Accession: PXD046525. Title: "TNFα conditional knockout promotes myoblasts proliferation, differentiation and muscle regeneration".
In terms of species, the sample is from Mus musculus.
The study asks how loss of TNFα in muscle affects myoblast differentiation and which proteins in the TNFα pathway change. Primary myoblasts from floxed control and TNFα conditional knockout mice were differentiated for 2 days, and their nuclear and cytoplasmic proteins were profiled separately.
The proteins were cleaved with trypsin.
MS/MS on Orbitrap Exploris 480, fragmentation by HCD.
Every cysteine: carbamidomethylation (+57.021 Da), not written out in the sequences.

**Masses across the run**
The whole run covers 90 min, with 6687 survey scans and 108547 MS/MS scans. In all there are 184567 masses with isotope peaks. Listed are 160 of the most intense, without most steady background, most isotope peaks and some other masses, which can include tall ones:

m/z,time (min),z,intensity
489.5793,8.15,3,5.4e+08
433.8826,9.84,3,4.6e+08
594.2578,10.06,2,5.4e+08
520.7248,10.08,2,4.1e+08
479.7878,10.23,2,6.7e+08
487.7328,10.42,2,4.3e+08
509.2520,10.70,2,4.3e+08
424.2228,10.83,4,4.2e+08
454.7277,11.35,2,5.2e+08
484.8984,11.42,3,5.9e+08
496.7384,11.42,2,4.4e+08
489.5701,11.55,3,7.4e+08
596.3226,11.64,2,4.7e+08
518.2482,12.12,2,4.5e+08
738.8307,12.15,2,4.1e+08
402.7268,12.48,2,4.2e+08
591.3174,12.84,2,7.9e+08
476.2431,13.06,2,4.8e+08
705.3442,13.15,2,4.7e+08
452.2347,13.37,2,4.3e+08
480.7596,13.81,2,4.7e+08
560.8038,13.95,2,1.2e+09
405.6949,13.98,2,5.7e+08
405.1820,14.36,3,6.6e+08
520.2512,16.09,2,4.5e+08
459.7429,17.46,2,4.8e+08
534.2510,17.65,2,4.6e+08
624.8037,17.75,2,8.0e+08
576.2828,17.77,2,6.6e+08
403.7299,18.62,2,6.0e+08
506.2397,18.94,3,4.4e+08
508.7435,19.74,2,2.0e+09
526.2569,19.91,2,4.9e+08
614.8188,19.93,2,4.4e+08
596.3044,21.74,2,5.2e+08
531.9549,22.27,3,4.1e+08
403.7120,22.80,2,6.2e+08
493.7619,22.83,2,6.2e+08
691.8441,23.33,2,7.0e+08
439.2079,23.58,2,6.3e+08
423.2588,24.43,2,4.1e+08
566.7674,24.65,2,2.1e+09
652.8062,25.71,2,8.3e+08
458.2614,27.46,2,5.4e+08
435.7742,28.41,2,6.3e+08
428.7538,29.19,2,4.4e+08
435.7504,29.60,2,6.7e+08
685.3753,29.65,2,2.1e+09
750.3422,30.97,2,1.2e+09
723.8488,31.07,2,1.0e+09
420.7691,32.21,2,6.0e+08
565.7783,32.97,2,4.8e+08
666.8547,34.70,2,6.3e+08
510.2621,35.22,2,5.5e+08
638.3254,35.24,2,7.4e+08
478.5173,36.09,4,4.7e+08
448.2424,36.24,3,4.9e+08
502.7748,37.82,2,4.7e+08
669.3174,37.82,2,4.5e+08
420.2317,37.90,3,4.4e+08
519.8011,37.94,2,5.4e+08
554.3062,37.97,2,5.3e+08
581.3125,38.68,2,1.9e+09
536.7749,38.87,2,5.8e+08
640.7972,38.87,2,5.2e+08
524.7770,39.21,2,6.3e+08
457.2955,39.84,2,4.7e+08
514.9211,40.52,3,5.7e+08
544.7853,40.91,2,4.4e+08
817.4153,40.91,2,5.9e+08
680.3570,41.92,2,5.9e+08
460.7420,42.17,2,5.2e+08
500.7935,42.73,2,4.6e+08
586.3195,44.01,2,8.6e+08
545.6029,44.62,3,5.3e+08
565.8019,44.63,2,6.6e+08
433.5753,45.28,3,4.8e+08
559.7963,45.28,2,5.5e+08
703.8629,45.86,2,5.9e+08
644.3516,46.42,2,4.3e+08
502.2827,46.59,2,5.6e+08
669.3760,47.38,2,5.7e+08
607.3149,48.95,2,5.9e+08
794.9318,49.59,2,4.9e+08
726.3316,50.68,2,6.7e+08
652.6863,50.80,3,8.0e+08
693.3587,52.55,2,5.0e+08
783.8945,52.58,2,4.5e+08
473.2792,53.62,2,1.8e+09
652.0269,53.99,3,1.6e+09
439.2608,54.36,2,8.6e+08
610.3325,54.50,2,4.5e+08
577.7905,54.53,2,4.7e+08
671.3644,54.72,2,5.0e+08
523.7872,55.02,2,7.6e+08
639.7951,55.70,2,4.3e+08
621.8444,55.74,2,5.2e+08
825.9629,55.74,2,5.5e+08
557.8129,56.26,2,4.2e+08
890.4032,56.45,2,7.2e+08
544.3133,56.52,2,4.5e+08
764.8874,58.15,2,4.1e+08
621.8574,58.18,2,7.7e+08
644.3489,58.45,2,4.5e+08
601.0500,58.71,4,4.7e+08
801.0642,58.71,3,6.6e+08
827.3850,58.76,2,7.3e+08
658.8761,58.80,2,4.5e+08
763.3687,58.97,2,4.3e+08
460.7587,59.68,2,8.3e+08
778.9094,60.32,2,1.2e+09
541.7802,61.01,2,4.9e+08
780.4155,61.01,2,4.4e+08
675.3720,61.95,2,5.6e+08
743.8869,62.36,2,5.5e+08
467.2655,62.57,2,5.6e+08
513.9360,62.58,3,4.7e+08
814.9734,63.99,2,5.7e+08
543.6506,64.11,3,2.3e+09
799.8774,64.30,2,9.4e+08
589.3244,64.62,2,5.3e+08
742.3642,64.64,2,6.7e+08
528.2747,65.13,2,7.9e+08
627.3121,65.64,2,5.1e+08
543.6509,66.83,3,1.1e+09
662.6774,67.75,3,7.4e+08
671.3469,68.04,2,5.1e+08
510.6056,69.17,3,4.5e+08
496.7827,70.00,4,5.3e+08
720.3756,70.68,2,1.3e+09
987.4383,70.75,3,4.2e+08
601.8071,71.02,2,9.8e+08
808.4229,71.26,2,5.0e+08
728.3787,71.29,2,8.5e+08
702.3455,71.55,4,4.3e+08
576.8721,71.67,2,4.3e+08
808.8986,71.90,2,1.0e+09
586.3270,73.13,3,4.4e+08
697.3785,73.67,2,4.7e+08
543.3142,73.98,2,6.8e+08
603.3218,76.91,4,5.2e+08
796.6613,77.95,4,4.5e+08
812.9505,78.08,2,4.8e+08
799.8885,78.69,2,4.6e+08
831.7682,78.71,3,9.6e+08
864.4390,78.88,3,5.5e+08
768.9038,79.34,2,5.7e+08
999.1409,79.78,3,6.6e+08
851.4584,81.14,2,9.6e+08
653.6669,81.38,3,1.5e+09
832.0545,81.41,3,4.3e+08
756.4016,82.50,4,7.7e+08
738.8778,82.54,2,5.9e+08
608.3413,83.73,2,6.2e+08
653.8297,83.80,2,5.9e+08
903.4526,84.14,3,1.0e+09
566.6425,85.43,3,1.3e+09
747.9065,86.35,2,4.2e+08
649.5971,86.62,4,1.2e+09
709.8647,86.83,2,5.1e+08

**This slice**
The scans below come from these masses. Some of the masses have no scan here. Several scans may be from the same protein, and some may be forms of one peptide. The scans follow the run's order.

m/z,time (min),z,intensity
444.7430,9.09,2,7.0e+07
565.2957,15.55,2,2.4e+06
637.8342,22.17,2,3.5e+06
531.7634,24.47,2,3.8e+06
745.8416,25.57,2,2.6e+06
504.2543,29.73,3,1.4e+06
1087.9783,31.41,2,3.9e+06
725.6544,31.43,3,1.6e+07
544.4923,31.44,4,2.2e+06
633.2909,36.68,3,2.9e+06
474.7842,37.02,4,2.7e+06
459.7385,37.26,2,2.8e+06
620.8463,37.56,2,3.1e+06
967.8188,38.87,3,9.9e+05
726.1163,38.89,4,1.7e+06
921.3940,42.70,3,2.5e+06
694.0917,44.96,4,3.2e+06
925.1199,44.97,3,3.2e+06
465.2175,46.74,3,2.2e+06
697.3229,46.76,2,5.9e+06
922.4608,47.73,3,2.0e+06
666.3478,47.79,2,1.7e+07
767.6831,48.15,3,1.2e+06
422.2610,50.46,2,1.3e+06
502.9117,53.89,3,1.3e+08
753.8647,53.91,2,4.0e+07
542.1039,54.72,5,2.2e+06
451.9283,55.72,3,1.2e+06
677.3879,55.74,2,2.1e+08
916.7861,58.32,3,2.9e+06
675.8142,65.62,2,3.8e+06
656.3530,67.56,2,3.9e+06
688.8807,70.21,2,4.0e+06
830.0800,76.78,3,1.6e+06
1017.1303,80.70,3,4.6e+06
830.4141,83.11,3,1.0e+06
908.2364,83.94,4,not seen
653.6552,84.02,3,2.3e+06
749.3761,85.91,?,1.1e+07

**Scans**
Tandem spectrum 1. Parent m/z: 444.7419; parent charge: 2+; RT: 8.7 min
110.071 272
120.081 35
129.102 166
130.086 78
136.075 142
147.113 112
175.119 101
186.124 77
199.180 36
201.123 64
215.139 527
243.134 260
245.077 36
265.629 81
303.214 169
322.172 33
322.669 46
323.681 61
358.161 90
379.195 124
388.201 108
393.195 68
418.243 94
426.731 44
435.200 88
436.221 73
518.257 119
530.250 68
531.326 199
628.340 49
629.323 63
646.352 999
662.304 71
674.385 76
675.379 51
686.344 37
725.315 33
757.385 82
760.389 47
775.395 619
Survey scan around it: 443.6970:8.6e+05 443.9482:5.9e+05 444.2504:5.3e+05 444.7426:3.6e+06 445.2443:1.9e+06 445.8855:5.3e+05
Candidate: LEDIDRK, probability 0.99
Labelled peaks: y1-H2O (129.102) | y1-NH3 (130.086) | y1 (147.113) | a2 (215.139) | b2 (243.134) | internal-ED (245.077) | y2 (303.214) | y5++ (323.681) | b3 (358.161) | y6-H2O++ (379.195) | y6++ (388.201) | y3 (418.243) | y4 (531.326) | y5-H2O (628.340) | y5-NH3 (629.323) | y5 (646.352) | y6-H2O (757.385) | y6 (775.395)

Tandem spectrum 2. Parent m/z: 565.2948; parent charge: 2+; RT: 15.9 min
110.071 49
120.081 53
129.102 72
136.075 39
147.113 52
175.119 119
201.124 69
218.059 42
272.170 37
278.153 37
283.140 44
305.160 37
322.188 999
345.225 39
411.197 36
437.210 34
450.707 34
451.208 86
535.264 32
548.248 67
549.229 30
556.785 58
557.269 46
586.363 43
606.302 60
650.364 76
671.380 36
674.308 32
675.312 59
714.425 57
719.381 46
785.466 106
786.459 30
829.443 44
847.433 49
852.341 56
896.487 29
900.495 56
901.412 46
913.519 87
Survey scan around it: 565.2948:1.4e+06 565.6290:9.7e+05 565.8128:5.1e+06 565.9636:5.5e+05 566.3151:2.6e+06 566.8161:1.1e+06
Candidate: PGQQIATCVR, probability 0.90
Labelled peaks: y1 (175.119) | b3 (283.140) | b4 (411.197) | y4 (535.264) | precursor-NH3++ (556.785) | y5 (606.302) | y6 (719.381)

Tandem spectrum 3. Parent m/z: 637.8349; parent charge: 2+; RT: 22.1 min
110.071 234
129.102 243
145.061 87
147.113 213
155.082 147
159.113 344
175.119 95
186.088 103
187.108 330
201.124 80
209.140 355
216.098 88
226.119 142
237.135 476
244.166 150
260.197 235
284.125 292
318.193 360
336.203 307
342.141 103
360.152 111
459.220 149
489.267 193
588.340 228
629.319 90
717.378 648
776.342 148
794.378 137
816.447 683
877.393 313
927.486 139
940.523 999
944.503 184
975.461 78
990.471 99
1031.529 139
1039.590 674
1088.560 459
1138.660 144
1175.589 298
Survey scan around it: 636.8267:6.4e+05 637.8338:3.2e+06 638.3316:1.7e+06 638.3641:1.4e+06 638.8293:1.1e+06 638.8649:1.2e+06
Candidate: VSGSQVEVNDIK, probability 0.99
Labelled peaks: y1-H2O (129.102) | internal-SG (145.061) | y1 (147.113) | a2 (159.113) | b2 (187.108) | internal-SQ (216.098) | b3-H2O (226.119) | y2 (260.197) | internal-SGSQ (360.152) | b5 (459.220) | y4 (489.267) | y5 (588.340) | precursor-NH3++ (629.319) | y6 (717.378) | y7 (816.447) | y8-NH3 (927.486) | y8 (944.503) | y9 (1031.529) | y10 (1088.560) | y11 (1175.589)
Further peaks fit a co-eluting peptide: HVVPNEVVVQR, 2+, precursor 638.36. Ions: y1 (175.119) | b2 (237.135) | b3 (336.203) | y8 (940.523) | y9 (1039.590) | y10 (1138.660)

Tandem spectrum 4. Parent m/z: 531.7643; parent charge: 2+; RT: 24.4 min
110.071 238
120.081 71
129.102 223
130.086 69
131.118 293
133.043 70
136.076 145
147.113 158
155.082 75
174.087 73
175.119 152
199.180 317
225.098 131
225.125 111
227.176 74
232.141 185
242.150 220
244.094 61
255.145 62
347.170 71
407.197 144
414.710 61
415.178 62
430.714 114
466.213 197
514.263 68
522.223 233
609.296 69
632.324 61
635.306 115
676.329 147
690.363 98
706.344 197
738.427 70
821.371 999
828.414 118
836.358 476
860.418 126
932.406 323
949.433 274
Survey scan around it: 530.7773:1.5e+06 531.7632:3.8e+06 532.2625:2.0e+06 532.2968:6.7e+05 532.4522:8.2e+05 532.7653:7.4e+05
Candidate: IQDAIDMEK, probability 0.90
Labelled peaks: y1-H2O (129.102) | y1-NH3 (130.086) | y1 (147.113) | b2-NH3 (225.125) | b2 (242.150) | internal-QD (244.094) | y3 (407.197) | y8-H2O++ (466.213) | y4 (522.223) | y5 (635.306) | y6 (706.344) | y7 (821.371) | y8-NH3 (932.406) | y8 (949.433)

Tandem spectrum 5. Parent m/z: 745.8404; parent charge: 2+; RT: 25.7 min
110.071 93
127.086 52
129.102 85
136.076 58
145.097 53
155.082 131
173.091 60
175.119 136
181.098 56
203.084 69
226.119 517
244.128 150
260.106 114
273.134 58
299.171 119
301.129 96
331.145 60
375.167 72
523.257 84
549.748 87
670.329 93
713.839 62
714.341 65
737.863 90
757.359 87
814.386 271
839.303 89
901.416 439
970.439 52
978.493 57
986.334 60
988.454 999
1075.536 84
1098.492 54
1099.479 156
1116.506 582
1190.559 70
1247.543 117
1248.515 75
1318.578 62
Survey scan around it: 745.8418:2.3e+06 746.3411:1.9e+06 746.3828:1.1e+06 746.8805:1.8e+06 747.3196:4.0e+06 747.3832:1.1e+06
Candidate: ATAMQSSGSFNYAR, probability 0.99
Labelled peaks: immonium Y (136.076) | a2 (145.097) | b2-H2O (155.082) | b2 (173.091) | y1 (175.119) | internal-AM (203.084) | b3-H2O (226.119) | b3 (244.128) | internal-MQ (260.106) | internal-AMQ (331.145) | b4 (375.167) | y4 (523.257) | y10-H2O++ (549.748) | y5 (670.329) | y6 (757.359) | y7 (814.386) | y8 (901.416) | y9-H2O (970.439) | y9 (988.454) | y10-H2O (1098.492) | y10-NH3 (1099.479) | y10 (1116.506) | y11 (1247.543) | y12 (1318.578)

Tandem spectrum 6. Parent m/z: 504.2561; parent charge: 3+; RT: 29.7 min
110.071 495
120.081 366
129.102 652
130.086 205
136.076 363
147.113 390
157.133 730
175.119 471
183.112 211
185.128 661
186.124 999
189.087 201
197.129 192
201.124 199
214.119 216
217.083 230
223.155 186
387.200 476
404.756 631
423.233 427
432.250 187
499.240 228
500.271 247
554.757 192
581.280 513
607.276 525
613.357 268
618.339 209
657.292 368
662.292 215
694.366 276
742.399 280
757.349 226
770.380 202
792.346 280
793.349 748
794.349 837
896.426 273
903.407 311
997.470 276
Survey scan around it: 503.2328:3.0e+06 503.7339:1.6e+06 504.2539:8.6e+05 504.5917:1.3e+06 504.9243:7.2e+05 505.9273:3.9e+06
Candidate: LALSETSDIGHPDR, probability 0.99
Labelled peaks: immonium H (110.071) | a2 (157.133) | y1 (175.119) | b2 (185.128) | y3 (387.200) | y9++ (499.240) | y10-H2O++ (554.757) | y5 (581.280) | y11++ (607.276) | y6 (694.366) | y8 (896.426) | y9 (997.470)

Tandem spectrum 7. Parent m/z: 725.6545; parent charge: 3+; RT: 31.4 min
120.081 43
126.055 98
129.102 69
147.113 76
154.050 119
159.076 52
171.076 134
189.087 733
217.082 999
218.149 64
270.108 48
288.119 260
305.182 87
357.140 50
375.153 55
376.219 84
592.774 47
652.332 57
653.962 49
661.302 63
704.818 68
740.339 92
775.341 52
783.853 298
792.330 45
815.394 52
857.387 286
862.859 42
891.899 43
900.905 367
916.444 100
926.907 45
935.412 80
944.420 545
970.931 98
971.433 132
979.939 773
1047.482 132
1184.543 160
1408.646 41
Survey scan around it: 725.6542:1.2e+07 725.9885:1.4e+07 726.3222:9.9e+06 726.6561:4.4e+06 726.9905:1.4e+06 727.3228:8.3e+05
Candidate: SEASSFSASHHMTYFEASAK, probability 0.99
Labelled peaks: immonium F (120.081) | y1-H2O (129.102) | y1 (147.113) | internal-AS (159.076) | a2 (189.087) | b2 (217.082) | y2 (218.149) | b3-H2O (270.108) | b3 (288.119) | y3 (305.182) | b4-H2O (357.140) | b4 (375.153) | y4 (376.219) | y10++ (592.774) | y6 (652.332) | y11++ (661.302) | y12++ (704.818) | y13++ (740.339) | y14-NH3++ (775.341) | y14++ (783.853) | y7 (815.394) | y15++ (857.387) | y16-H2O++ (891.899) | y16++ (900.905) | y8 (916.444) | y17-H2O++ (935.412) | y17++ (944.420) | y18-H2O++ (970.931) | y18-NH3++ (971.433) | y18++ (979.939) | y9 (1047.482) | y10 (1184.543)

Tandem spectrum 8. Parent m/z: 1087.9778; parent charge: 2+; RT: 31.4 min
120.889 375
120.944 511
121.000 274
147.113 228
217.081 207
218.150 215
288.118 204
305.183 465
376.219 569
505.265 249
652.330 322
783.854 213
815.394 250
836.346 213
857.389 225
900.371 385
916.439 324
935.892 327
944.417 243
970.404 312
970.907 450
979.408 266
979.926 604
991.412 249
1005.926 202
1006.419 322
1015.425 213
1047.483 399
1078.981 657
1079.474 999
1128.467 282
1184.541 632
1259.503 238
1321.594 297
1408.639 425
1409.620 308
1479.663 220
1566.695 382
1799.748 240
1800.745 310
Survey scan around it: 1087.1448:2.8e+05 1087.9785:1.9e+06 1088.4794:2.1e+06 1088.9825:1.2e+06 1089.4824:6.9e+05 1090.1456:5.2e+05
Same neutral mass as scan 7, in a different charge state and at about the same time. Recurring here: scan 7's y7, y8, y9, y10, y14++, y15++, y17++ and y18++.
Candidate: SEASSFSASHHMTYFEASAK, probability 0.99
Labelled peaks: y1 (147.113) | b2 (217.081) | y2 (218.150) | b3 (288.118) | y3 (305.183) | y4 (376.219) | y5 (505.265) | y6 (652.330) | y14++ (783.854) | y7 (815.394) | b9-H2O (836.346) | y15++ (857.389) | b16++ (900.371) | y8 (916.439) | b17++ (935.892) | y17++ (944.417) | b18-H2O++ (970.404) | b18-H2O++ iso1 (970.907) | b18++ (979.408) | y18++ (979.926) | b10 (991.412) | b19-H2O++ (1005.926) | b19-H2O++ iso1 (1006.419) | y9 (1047.483) | precursor-H2O++ (1078.981) | precursor-NH3++ (1079.474) | b11 (1128.467) | y10 (1184.541) | b12 (1259.503) | y11 (1321.594) | y12 (1408.639) | y13 (1479.663) | y14 (1566.695) | b16 (1799.748) | b16 iso1 (1800.745)

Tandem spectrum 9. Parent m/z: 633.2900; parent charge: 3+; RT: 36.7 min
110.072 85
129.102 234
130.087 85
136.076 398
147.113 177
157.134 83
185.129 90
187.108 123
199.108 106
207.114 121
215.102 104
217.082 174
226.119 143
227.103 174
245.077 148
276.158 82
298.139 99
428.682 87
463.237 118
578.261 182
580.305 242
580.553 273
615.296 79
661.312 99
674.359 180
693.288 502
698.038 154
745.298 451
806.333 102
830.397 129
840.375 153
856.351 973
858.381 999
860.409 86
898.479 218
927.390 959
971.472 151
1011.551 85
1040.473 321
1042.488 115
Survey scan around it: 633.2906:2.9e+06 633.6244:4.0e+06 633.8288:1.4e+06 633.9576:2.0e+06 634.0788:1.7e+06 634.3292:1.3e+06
Candidate: DKEAEDGIIAYDDCGVK, probability 0.99
Labelled peaks: y1-H2O (129.102) | y1-NH3 (130.087) | immonium Y (136.076) | y1 (147.113) | internal-IA-CO (157.134) | internal-IA (185.129) | internal-ED-CO (217.082) | b2-H2O (226.119) | b2-NH3 (227.103) | internal-ED (245.077) | y7++ (428.682) | y4 (463.237) | y5 (578.261) | y6 (693.288) | b7 (745.298) | b8-H2O (840.375) | y7 (856.351) | b8 (858.381) | y8 (927.390) | b9 (971.472) | y9 (1040.473)

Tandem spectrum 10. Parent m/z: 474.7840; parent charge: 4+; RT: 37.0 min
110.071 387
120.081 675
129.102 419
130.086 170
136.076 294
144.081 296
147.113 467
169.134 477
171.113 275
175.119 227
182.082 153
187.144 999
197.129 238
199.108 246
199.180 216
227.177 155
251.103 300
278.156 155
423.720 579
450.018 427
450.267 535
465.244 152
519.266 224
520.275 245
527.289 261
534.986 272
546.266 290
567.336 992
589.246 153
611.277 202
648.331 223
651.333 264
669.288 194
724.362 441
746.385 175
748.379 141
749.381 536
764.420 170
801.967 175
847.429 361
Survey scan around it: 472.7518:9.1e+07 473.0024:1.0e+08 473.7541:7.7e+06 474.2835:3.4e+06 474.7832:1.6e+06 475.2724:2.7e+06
Candidate: VPPPVKPKPPVHFDITK, probability 0.90
Labelled peaks: immonium H (110.071) | immonium F (120.081) | y1-H2O (129.102) | y1-NH3 (130.086) | y1 (147.113) | a2 (169.134) | b2 (197.129) | y16++++ (450.018) | y16++++ iso1 (450.267) | y9++ (527.289) | y14+++ (534.986) | y15+++ (567.336) | y14++ (801.967)

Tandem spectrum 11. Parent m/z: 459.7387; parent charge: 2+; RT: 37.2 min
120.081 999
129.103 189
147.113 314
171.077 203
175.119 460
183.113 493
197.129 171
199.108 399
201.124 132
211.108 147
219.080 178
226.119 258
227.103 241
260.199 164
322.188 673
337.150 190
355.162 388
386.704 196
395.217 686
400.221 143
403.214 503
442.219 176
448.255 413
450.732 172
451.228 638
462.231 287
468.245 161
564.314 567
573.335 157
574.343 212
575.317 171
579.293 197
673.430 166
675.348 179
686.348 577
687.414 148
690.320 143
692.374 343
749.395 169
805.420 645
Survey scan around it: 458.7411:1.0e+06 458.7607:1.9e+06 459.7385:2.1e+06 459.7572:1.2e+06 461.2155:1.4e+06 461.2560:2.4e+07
Candidate: EPIQERF, probability 0.95
Labelled peaks: immonium F (120.081) | a2 (199.108) | b2 (227.103) | y2 (322.188) | y6-NH3++ (386.704) | y6++ (395.217) | precursor-H2O++ (450.732) | y3 (451.228) | b4 (468.245) | y4 (579.293) | y5-NH3 (675.348) | y5 (692.374)

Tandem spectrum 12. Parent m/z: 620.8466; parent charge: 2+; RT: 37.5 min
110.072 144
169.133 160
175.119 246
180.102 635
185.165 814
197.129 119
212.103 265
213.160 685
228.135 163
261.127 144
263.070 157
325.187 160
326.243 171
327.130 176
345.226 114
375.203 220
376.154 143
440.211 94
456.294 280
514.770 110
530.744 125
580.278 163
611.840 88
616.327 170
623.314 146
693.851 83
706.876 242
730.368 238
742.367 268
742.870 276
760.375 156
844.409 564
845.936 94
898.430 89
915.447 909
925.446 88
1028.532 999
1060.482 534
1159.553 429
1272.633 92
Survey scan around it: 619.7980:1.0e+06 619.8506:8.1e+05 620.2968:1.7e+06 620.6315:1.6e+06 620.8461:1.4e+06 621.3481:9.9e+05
Candidate: VILANNCPALR, probability 0.99
Labelled peaks: y1 (175.119) | a2 (185.165) | b2 (213.160) | b3 (326.243) | y4 (456.294) | y9++ (514.770) | precursor-H2O++ (611.840) | y5 (616.327) | y6 (730.368) | y7 (844.409) | y8 (915.447) | y9 (1028.532)

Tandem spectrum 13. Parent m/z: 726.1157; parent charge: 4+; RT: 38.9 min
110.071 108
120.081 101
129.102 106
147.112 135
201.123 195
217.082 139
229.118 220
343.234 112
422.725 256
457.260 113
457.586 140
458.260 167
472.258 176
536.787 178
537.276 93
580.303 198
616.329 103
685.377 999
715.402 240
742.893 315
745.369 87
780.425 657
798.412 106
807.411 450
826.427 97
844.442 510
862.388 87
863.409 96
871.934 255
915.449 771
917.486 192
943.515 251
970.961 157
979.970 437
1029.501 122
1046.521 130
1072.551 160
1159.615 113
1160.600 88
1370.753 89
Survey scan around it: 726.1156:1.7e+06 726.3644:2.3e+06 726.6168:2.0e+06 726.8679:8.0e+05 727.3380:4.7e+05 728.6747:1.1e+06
Candidate: KKTEEVEVESEEDPILEHPPENPVK, probability 0.99
Labelled peaks: immonium H (110.071) | b2++ (129.102) | y1 (147.112) | internal-EV-CO (201.123) | internal-ES (217.082) | internal-EV (229.118) | y3 (343.234) | b7++ (422.725) | y12+++ (457.260) | b8++ (472.258) | b9++ (536.787) | b10++ (580.303) | b5 (616.329) | y12++ (685.377) | b6 (715.402) | y13++ (742.893) | y7 (780.425) | y14-H2O++ (798.412) | y14++ (807.411) | b7-H2O (826.427) | b7 (844.442) | b15-NH3++ (863.409) | b15++ (871.934) | y16++ (915.449) | y8 (917.486) | b8 (943.515) | y17-H2O++ (970.961) | y17++ (979.970) | y18++ (1029.501) | y9 (1046.521) | b9 (1072.551) | y10 (1159.615)

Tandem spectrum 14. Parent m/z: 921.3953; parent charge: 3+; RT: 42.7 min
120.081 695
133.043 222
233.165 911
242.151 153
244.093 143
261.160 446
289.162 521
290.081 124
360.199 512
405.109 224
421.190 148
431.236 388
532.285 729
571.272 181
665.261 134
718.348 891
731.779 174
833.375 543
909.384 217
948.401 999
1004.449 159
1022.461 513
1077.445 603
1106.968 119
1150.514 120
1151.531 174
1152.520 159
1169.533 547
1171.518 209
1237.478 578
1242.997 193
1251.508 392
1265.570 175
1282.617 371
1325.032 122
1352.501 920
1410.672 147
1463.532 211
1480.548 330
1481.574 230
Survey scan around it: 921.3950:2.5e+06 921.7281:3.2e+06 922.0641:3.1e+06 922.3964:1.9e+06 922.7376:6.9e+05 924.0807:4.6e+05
Candidate: IFCEDKQTFLQDCEDDGETAAGGR, probability 0.99
Labelled peaks: immonium F (120.081) | immonium C(cam) (133.043) | a2 (233.165) | internal-LQ (242.151) | internal-QD (244.093) | b2 (261.160) | y3 (289.162) | internal-CE (290.081) | y4 (360.199) | internal-CED (405.109) | b3 (421.190) | y5 (431.236) | y6 (532.285) | b5 (665.261) | y8 (718.348) | y14-H2O++ (731.779) | y9 (833.375) | y10 (948.401) | b8-H2O (1004.449) | b8 (1022.461) | y11 (1077.445) | y20++ (1106.968) | b9 (1169.533) | y12 (1237.478) | y22-NH3++ (1242.997) | y22++ (1251.508) | b10 (1282.617) | y13 (1352.501) | b11 (1410.672) | y14-NH3 (1463.532) | y14 (1480.548)

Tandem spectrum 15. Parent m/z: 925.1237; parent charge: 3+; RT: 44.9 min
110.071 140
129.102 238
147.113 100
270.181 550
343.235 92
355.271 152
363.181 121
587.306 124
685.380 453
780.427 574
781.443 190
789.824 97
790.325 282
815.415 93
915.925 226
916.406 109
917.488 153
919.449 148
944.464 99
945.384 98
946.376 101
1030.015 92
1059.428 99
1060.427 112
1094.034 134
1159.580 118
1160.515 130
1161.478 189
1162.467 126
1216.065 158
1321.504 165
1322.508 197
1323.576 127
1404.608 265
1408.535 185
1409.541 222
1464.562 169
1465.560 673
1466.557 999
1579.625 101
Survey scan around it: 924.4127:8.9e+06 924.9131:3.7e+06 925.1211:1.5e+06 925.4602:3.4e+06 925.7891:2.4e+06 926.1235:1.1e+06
Compared with scan 13, this peptide measures about 128.08 Da lighter. The peaks in common include that scan's y1, y3, y7, y8 and y12++. Shifted by that mass: that scan's b6 to 587.306 (b5 here), b8 to 815.415 (b7 here), b9 to 944.464 (b8 here).
Candidate: KTEEVEVESEEDPILEHPPENPVK, probability 0.90
Labelled peaks: immonium H (110.071) | y1-H2O (129.102) | y1 (147.113) | y3 (343.235) | b5 (587.306) | y12++ (685.380) | y7 (780.427) | b7 (815.415) | y8 (917.488) | precursor-NH3+++ (919.449) | b8 (944.464) | y19++ (1094.034) | b21++ (1216.065) | b12 (1404.608)

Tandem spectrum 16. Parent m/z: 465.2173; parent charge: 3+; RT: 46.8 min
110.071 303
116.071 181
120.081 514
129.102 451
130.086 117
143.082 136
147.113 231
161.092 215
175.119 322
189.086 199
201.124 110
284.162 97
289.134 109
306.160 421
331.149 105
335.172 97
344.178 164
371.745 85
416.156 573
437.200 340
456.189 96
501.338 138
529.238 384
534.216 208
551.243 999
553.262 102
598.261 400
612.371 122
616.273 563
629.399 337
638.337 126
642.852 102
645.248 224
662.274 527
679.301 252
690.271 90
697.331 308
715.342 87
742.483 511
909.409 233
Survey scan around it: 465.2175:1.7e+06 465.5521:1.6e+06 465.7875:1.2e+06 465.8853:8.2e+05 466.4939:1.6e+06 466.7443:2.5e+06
Candidate: DYHISVQNMMR, probability 0.99
Labelled peaks: immonium H (110.071) | y1 (175.119) | internal-IS (201.124) | y2-NH3 (289.134) | y2 (306.160) | b3 (416.156) | y3 (437.200) | b4 (529.238) | y4-NH3 (534.216) | y4 (551.243) | b5-H2O (598.261) | b5 (616.273) | y5-NH3 (662.274) | y5 (679.301) | b6-H2O (697.331) | b6 (715.342)

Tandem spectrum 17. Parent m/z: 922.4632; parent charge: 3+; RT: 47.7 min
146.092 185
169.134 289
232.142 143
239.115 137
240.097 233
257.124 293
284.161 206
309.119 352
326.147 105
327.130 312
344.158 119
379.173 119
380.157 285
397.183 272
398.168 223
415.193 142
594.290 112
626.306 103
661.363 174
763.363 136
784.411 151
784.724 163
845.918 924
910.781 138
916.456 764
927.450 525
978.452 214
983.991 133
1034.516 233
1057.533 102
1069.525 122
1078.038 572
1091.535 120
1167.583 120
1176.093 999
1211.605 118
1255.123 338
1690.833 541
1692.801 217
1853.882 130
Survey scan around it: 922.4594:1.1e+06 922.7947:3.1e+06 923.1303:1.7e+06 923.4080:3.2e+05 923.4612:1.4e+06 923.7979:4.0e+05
Candidate: QQSAPVSTLYPSTSNLLTNHQHEGR, probability 0.99
Labelled peaks: y2 (232.142) | b2-H2O (239.115) | b2-NH3 (240.097) | b2 (257.124) | internal-PVS (284.161) | b3-H2O (326.147) | b3-NH3 (327.130) | b3 (344.158) | b4-H2O (397.183) | b4-NH3 (398.168) | b4 (415.193) | b6-NH3 (594.290) | y5 (626.306) | y6 (763.363) | y15++ (845.918) | precursor-H2O+++ (916.456) | y16++ (927.450) | y8 (978.452) | y17++ (983.991) | y18++ (1034.516) | b10-H2O (1057.533) | y19-NH3++ (1069.525) | y19++ (1078.038) | y9 (1091.535) | y21-NH3++ (1167.583) | y21++ (1176.093) | y22++ (1211.605) | y23++ (1255.123) | y15 (1690.833) | y16 (1853.882)

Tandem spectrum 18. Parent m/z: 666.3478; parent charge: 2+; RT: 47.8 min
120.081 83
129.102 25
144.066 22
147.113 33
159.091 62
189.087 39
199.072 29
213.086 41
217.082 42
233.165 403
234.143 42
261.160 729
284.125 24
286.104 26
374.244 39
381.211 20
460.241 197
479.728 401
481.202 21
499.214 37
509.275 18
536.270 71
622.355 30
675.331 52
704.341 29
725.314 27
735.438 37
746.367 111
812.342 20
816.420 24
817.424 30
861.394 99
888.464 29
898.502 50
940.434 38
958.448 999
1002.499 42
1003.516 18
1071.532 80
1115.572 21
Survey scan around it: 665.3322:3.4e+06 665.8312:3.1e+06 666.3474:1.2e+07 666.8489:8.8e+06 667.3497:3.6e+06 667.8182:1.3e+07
Candidate: no peptide assigned

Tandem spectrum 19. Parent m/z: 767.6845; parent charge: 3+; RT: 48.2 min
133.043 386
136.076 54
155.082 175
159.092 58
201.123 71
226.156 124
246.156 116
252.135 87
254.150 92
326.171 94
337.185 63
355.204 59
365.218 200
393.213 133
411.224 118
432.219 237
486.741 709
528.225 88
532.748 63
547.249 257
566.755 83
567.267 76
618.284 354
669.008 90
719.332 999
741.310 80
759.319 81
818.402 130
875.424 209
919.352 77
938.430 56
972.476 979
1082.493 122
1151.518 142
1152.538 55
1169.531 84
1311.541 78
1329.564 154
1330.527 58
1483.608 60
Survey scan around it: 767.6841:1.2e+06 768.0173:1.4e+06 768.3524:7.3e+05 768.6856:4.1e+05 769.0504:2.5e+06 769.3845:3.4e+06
Candidate: unassigned

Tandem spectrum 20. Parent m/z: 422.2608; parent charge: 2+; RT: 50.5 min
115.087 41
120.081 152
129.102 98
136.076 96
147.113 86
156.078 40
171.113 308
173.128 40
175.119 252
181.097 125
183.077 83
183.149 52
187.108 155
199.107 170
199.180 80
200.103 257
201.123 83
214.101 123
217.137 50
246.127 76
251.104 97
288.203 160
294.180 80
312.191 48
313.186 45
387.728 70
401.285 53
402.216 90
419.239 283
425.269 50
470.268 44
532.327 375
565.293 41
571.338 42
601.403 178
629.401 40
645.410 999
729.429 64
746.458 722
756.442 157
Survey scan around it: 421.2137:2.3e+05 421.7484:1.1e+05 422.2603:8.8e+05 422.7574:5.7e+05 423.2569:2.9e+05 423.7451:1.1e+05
Candidate: PTLIIMR, probability 0.98
Labelled peaks: a2 (171.113) | y1 (175.119) | b2-H2O (181.097) | b2 (199.107) | b3-H2O (294.180) | b3 (312.191) | y3-NH3 (402.216) | y3 (419.239) | b4 (425.269) | y4 (532.327) | y5 (645.410) | y6-NH3 (729.429) | y6 (746.458)

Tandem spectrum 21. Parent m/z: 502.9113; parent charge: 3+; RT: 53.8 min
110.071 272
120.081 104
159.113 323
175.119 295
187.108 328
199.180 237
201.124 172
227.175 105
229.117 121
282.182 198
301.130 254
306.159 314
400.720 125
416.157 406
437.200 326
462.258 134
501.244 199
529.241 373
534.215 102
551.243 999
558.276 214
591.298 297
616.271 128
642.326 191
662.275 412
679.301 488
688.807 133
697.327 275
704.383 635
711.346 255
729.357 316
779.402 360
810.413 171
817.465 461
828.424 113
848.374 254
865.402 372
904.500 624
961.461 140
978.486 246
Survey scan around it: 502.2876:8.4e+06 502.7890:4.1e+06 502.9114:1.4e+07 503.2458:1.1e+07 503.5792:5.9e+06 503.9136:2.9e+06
Compared with scan 16, this peptide measures about 113.08 Da heavier. Recurring here: that scan's y1, y2, y3, y4 and y5. Moved by the same mass: scan 16's b3 to 529.241 (b4 here), b4 to 642.326 (b5 here), b5 to 729.357 (b6 here), b6 to 828.424 (b7 here).
Candidate: LDYHISVQNMMR, probability 0.99
Labelled peaks: immonium H (110.071) | y1 (175.119) | a2 (201.124) | b2 (229.117) | internal-YH (301.130) | y2 (306.159) | internal-DYH (416.157) | y3 (437.200) | a4 (501.244) | b4 (529.241) | y4-NH3 (534.215) | y4 (551.243) | y9++ (558.276) | b5 (642.326) | y5-NH3 (662.275) | y5 (679.301) | y11-NH3++ (688.807) | y11++ (697.327) | b6-H2O (711.346) | b6 (729.357) | b7-H2O (810.413) | b7 (828.424) | y7-NH3 (848.374) | y7 (865.402) | y8-NH3 (961.461) | y8 (978.486)
Further peaks fit a co-eluting peptide: VSILESLDK, 2+, precursor 502.29. Ions: b2 (187.108) | y4 (462.258) | y5 (591.298) | y6 (704.383) | y7 (817.465) | y8 (904.500)

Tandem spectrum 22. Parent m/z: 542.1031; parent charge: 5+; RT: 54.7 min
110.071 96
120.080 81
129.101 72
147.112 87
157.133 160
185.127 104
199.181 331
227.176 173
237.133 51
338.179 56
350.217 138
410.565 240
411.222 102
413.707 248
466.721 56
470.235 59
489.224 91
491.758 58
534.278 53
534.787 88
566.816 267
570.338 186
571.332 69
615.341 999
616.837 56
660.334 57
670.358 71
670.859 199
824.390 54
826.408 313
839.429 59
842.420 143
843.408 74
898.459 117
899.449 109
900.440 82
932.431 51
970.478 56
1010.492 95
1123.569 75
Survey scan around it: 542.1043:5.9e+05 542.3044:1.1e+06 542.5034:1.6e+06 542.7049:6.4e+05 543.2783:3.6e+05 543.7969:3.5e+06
Candidate: LLSGVLFHSNPALQPPAEHKPGLGAR, probability 0.60
Labelled peaks: immonium H (110.071) | immonium F (120.080) | internal-AL-CO (157.133) | internal-AL (185.127) | a2 (199.181) | b2 (227.176) | y12+++ (410.565) | y11++ (566.816) | y6 (570.338) | y12++ (615.341) | b19+++ (670.358) | y13-NH3++ (670.859)

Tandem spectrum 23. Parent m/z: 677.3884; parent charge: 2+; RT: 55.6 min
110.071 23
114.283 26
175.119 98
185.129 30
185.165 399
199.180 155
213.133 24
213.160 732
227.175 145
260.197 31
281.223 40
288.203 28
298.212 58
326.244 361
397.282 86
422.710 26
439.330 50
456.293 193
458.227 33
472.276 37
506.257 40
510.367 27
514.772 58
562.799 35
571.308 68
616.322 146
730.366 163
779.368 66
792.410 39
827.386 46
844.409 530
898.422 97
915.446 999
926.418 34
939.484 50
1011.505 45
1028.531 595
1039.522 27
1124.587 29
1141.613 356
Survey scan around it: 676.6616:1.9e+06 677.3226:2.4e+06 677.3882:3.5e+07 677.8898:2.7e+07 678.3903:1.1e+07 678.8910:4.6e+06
Relative to scan 12, the neutral mass is about 113.08 Da heavier. The peaks in common include that scan's y1, y4, y5, y6, y7, y8, y9 and y9++. Moved by the same mass: that scan's b2 to 326.244 (b3 here), b3 to 439.330 (b4 here).
Candidate: LVILANNCPALR, probability 0.99
Labelled peaks: y1 (175.119) | internal-LA (185.129) | a2 (185.165) | internal-IL-CO (199.180) | b2 (213.160) | internal-IL (227.175) | y2 (288.203) | internal-ILA (298.212) | b3 (326.244) | internal-VILA (397.282) | y7++ (422.710) | b4 (439.330) | y4 (456.293) | y8++ (458.227) | y9-NH3++ (506.257) | b5 (510.367) | y9++ (514.772) | y10-NH3++ (562.799) | y10++ (571.308) | y5 (616.322) | y6 (730.366) | y7-NH3 (827.386) | y7 (844.409) | y8-NH3 (898.422) | y8 (915.446) | y9-NH3 (1011.505) | y9 (1028.531) | y10-NH3 (1124.587) | y10 (1141.613)

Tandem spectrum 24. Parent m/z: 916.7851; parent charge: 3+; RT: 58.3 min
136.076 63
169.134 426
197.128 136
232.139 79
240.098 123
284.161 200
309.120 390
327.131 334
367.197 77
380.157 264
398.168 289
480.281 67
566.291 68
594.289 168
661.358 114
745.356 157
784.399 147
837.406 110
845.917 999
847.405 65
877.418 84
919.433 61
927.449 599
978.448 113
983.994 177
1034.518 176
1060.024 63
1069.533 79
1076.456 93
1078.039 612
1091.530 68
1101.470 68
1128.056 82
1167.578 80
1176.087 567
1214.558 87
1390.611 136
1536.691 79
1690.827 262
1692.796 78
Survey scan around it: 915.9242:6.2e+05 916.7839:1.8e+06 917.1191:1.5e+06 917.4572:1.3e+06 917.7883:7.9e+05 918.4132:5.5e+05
Compared with scan 17, this peptide measures about 17.03 Da lighter. The peaks in common include that scan's y9, y15, y15++, y16++, y17++, y18++, y19++ and y21++. Moved by the same mass: that scan's b2 to 240.098, b3 to 327.131, b4 to 398.168.
Candidate: (-17.03)-QQSAPVSTLYPSTSNLLTNHQHEGR, probability 0.99
Labelled peaks: immonium Y (136.076) | internal-PV-CO (169.134) | internal-PV (197.128) | y2 (232.139) | b2 (240.098) | internal-PVS (284.161) | b3-H2O (309.120) | b3 (327.131) | b4-H2O (380.157) | b4 (398.168) | a6 (566.291) | b6 (594.289) | internal-PVSTLY (661.358) | y6-H2O (745.356) | y15-NH3++ (837.406) | y15++ (845.917) | y16++ (927.449) | y8 (978.448) | y17++ (983.994) | y18++ (1034.518) | y19-NH3++ (1069.533) | y19++ (1078.039) | y9 (1091.530) | y21-NH3++ (1167.578) | y21++ (1176.087) | y15 (1690.827)

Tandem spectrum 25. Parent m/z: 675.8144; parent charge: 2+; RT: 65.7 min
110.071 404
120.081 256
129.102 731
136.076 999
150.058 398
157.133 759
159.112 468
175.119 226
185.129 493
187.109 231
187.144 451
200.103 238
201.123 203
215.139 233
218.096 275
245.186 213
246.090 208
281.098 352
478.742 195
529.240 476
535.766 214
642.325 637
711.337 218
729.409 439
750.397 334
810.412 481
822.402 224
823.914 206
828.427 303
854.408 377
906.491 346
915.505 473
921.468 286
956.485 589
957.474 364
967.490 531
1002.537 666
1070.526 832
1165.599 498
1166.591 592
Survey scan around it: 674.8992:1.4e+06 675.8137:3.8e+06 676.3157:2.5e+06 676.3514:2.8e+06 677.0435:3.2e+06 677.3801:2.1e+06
Against scan 21, this peptide measures about 156.10 Da lighter. Recurring here: scan 21's b4, b5 and b7. Moved by the same mass: that scan's y2 to 150.058 (y1 here), y3 to 281.098 (y2 here).
Candidate: LDYHISVQNMM, probability 0.99
Labelled peaks: immonium H (110.071) | immonium Y (136.076) | y1 (150.058) | a2 (201.123) | y2 (281.098) | b8++ (478.742) | b4 (529.240) | b9++ (535.766) | b5 (642.325) | b7-H2O (810.412) | b7 (828.427) | b8 (956.485) | b9 (1070.526)

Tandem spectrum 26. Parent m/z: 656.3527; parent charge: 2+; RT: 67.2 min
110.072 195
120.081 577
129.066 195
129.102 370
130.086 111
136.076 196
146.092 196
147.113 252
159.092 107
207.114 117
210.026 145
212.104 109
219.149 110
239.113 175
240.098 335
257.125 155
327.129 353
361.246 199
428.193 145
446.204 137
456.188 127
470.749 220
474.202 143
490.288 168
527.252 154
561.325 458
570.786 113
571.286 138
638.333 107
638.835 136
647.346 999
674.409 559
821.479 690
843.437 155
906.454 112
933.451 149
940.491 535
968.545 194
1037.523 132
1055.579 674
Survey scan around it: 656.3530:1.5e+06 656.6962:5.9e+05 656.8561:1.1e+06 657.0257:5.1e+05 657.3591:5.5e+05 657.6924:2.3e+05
Candidate: QQSFFLAETLK, probability 0.99
Labelled peaks: immonium F (120.081) | y1-H2O (129.102) | y1-NH3 (130.086) | y1 (147.113) | b2-H2O (239.113) | b2-NH3 (240.098) | b2 (257.125) | b3-NH3 (327.129) | y3 (361.246) | b4-NH3 (474.202) | y4 (490.288) | y5 (561.325) | precursor-H2O++ (647.346) | y6 (674.409) | y7 (821.479) | b8-H2O (933.451) | y8 (968.545) | y9 (1055.579)

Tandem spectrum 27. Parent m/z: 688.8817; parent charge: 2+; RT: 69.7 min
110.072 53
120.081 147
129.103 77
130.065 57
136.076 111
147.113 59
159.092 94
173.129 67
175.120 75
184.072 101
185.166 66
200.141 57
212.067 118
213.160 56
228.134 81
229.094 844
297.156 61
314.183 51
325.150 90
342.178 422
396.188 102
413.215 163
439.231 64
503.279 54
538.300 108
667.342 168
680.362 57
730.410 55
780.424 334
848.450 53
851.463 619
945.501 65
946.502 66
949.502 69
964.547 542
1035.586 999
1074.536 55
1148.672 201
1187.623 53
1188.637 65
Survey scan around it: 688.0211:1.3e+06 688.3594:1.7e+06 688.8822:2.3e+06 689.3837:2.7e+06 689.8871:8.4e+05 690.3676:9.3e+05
Candidate: NNIALALEVTYR, probability 0.99
Labelled peaks: immonium Y (136.076) | y1 (175.120) | internal-NI-CO (200.141) | b2-NH3 (212.067) | internal-NI (228.134) | b2 (229.094) | a3 (314.183) | b3-NH3 (325.150) | b3 (342.178) | b4-NH3 (396.188) | b4 (413.215) | y3 (439.231) | y4 (538.300) | y5 (667.342) | precursor-NH3++ (680.362) | y6 (780.424) | y7 (851.463) | y8 (964.547) | y9 (1035.586) | y10 (1148.672)

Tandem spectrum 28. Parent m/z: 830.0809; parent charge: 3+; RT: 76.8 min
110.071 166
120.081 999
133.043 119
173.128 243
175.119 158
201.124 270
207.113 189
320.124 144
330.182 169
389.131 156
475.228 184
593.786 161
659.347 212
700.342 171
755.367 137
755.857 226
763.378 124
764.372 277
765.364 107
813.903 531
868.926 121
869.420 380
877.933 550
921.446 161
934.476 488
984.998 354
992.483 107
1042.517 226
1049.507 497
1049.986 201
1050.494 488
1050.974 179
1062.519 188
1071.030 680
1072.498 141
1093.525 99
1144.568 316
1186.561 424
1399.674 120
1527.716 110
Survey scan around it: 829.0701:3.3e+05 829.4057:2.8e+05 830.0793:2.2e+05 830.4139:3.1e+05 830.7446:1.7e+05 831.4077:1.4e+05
Candidate: LSFGDTLQVQNVHGAFN(+0.98)ALGGADR, probability 0.95
Labelled peaks: immonium H (110.071) | immonium F (120.081) | a2 (173.128) | y1 (175.119) | b2 (201.124) | internal-FGD (320.124) | y7++ (330.182) | y5 (475.228) | y12++ (593.786) | y7 (659.347) | y14++ (700.342) | y15-H2O++ (755.367) | y15-NH3++ (755.857) | y22+++ (763.378) | y15++ (764.372) | y16++ (813.903) | y17-H2O++ (868.926) | y17-NH3++ (869.420) | y17++ (877.933) | y9 (921.446) | y18++ (934.476) | y19++ (984.998) | y10 (992.483) | y20++ (1042.517) | y11 (1049.507) | y21-NH3++ (1062.519) | y21++ (1071.030) | y22++ (1144.568) | y12 (1186.561) | y14 (1399.674) | y15 (1527.716)

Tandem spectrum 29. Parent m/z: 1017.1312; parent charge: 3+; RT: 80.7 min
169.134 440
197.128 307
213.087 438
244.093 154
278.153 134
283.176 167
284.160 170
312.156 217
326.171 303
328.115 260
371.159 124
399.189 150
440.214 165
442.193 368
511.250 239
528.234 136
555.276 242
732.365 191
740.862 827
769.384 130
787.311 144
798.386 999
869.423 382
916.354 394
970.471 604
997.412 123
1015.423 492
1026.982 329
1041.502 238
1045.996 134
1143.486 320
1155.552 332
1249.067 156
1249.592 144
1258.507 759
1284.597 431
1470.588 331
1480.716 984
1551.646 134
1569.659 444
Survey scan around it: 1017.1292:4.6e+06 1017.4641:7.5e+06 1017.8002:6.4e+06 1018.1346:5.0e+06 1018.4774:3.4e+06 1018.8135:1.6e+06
Candidate: SPVDESGDEVQDPDVPVENATAPFFEMK, probability 0.98
Labelled peaks: internal-PV-CO (169.134) | internal-PV (197.128) | internal-DP (213.087) | internal-QD (244.093) | y2 (278.153) | b3 (284.160) | internal-PVD (312.156) | internal-PVE (326.171) | internal-DPD (328.115) | b4 (399.189) | internal-VQDP (440.214) | internal-PVENA (511.250) | b5 (528.234) | y13++ (740.862) | b8 (787.311) | y6 (798.386) | y7 (869.423) | b9 (916.354) | y8 (970.471) | b10-H2O (997.412) | b10 (1015.423) | y9 (1041.502) | b11 (1143.486) | y10 (1155.552) | b12 (1258.507) | y11 (1284.597) | b14 (1470.588) | y13 (1480.716) | b15-H2O (1551.646) | b15 (1569.659)

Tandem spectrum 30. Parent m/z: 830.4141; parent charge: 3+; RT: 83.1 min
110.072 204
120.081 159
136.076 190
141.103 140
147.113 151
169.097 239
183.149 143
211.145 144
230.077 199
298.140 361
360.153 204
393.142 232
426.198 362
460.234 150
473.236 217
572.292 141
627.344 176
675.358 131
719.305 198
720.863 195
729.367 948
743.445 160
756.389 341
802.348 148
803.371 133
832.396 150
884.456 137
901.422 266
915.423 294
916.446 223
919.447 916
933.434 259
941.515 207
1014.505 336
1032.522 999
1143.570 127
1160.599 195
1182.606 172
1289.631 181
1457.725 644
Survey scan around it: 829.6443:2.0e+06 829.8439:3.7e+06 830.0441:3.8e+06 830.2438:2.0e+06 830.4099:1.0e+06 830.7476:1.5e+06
Candidate: IPFDLMDTVPAEQLYETHLEK, probability 0.99
Labelled peaks: immonium H (110.072) | immonium F (120.081) | immonium Y (136.076) | internal-PA-CO (141.103) | y1 (147.113) | internal-PA (169.097) | a2 (183.149) | b2 (211.145) | internal-PAE (298.140) | internal-PFD (360.153) | internal-PAEQ (426.198) | y7++ (460.234) | b4 (473.236) | y9-NH3++ (572.292) | y5 (627.344) | internal-PFDLMD (719.305) | y12-NH3++ (720.863) | y12++ (729.367) | y6 (756.389) | b7 (832.396) | b8-H2O (915.423) | y7 (919.447) | b8 (933.434) | b9-H2O (1014.505) | b9 (1032.522) | y9-NH3 (1143.570) | y9 (1160.599) | b11-H2O (1182.606) | y10 (1289.631) | b13 (1457.725)

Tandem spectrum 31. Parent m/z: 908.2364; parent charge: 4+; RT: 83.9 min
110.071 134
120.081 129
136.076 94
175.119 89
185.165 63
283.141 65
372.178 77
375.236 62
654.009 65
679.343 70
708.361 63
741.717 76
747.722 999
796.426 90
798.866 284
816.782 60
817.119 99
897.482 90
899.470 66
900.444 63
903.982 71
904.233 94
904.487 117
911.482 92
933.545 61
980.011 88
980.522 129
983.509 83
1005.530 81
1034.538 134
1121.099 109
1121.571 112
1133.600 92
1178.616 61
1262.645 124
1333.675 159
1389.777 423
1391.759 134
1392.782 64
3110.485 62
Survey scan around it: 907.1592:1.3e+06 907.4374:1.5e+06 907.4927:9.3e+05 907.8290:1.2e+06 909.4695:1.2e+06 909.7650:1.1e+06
Candidate: VLDILQHIQTLDPGQHGAVGYLVQHTLEHIER, probability 0.90
Labelled peaks: immonium H (110.071) | immonium Y (136.076) | y1 (175.119) | a2 (185.165) | internal-PGQ (283.141) | y20+++ (747.722) | y6 (796.426) | y7 (897.482) | precursor-NH3++++ (903.982) | precursor-NH3++++ iso1 (904.233) | precursor-NH3++++ iso2 (904.487) | y16++ (911.482) | y17++ (980.011) | y26+++ (983.509) | y8 (1034.538) | b12 (1389.777)

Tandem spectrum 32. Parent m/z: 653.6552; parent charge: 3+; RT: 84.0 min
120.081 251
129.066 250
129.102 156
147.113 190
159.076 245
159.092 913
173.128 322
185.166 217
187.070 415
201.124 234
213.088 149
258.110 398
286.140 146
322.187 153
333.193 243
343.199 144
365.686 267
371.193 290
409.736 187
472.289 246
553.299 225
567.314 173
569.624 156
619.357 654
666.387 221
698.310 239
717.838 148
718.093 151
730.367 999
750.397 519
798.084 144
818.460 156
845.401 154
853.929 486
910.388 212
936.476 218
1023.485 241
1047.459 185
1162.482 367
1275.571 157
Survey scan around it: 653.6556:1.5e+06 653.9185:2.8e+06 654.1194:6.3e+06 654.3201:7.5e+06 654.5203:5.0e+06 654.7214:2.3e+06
Candidate: AGEIITVLDDSDPNWWK, probability 0.99
Labelled peaks: b2 (129.066) | y1-H2O (129.102) | y1 (147.113) | internal-GE-CO (159.076) | immonium W (159.092) | internal-TV-CO (173.128) | internal-GE (187.070) | internal-TV (201.124) | internal-DP (213.088) | b3 (258.110) | y2 (333.193) | a4 (343.199) | y5++ (365.686) | b4 (371.193) | b6-H2O (567.314) | b7-H2O (666.387) | y5 (730.367) | y6 (845.401) | y8 (1047.459) | y9 (1162.482) | y10 (1275.571)

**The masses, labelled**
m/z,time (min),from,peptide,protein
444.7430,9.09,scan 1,LEDIDRK,Stam
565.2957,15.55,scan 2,PGQQIATCVR,Csde1
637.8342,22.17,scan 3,VSGSQVEVNDIK,Srgap2 (or a close relative)
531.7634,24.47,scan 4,IQDAIDMEK,Atp5pb
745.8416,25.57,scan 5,ATAMQSSGSFNYAR,Palld
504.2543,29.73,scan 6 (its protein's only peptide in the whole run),LALSETSDIGHPDR,Tmem41a (rests on one peptide)
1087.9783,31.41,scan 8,SEASSFSASHHMTYFEASAK,Rras
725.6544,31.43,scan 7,SEASSFSASHHMTYFEASAK,Rras
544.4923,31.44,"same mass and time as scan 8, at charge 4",SEASSFSASHHMTYFEASAK,Rras
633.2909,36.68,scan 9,DKEAEDGIIAYDDCGVK,Csde1
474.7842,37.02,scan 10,VPPPVKPKPPVHFDITK,Arhgap35
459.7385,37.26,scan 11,EPIQERF,Palld (or a close relative)
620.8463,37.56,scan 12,VILANNCPALR,Rpl30
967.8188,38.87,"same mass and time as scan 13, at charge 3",KKTEEVEVESEEDPILEHPPENPVK,Impact
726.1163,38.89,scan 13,KKTEEVEVESEEDPILEHPPENPVK,Impact
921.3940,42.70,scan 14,IFCEDKQTFLQDCEDDGETAAGGR,Impact
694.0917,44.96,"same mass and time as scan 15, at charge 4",KTEEVEVESEEDPILEHPPENPVK,Impact
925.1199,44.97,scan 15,KTEEVEVESEEDPILEHPPENPVK,Impact
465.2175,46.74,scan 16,DYHISVQNMMR,Atp5pb
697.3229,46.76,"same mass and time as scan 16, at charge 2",DYHISVQNMMR,Atp5pb
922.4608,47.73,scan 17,QQSAPVSTLYPSTSNLLTNHQHEGR,Stam
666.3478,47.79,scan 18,unknown,-
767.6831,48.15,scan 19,unknown,-
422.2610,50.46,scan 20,PTLIIMR,Srgap2
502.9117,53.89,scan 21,LDYHISVQNMMR,Atp5pb
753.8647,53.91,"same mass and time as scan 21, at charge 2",LDYHISVQNMMR,Atp5pb
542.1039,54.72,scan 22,LLSGVLFHSNPALQPPAEHKPGLGAR (uncertain),"Man1a1, if the peptide is right"
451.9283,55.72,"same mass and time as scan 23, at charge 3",LVILANNCPALR,Rpl30
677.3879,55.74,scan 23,LVILANNCPALR,Rpl30
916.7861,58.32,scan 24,(-17.03)-QQSAPVSTLYPSTSNLLTNHQHEGR,Stam
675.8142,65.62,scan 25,LDYHISVQNMM,Atp5pb
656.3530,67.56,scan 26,QQSFFLAETLK,Man1a1 (or a close relative)
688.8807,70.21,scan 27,NNIALALEVTYR,Atp5pb
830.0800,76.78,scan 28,LSFGDTLQVQNVHGAFN(+0.98)ALGGADR,Ergic1
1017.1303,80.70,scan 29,SPVDESGDEVQDPDVPVENATAPFFEMK,Palld
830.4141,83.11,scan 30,IPFDLMDTVPAEQLYETHLEK,Arhgap35
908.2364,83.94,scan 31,VLDILQHIQTLDPGQHGAVGYLVQHTLEHIER,Fbxo21
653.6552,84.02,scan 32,AGEIITVLDDSDPNWWK,Stam
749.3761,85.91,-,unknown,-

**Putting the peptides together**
- Scans 1, 17, 24 and 32: 3 peptides of Signal transducing adapter molecule 1 (Stam, P70297). These scans cover residues 189-213, 233-249 and 347-353 of its 548 residues.
- Scans 2 and 9: 2 peptides of Cold shock domain-containing protein E1 (Csde1, Q91W50). These scans cover residues 451-467 and 499-508 of its 798 residues.
- Scans 3 and 20: 2 peptides of SLIT-ROBO Rho GTPase-activating protein 2 (Srgap2, Q91Z67). These scans cover residues 528-539 and 611-617 of its 1071 residues. 1 of the peptides could also come from a close relative.
- Scans 4, 16, 21, 25 and 27: 5 peptides of ATP synthase peripheral stalk subunit b, mitochondrial (Atp5pb, Q9CQQ7). These scans cover residues 146-154, 172-183 and 197-208 of its 256 residues.
- Scans 5, 11 and 29: 3 peptides of Palladin (Palld, Q9ET54). These scans cover residues 736-749, 1004-1031 and 1151-1157 of its 1408 residues. 1 of the peptides could also come from a close relative.
- Scans 10 and 30: 2 peptides of Rho GTPase-activating protein 35 (Arhgap35, Q91YM2). These scans cover residues 402-422 and 1038-1054 of its 1499 residues.
- Scans 12 and 23: 2 peptides of Large ribosomal subunit protein eL30 (Rpl30, P62889). These scans cover residues 45-56 of its 115 residues.
- Scans 13, 14 and 15: 3 peptides of Protein IMPACT (Impact, O55091). These scans cover residues 128-152 and 223-246 of its 318 residues.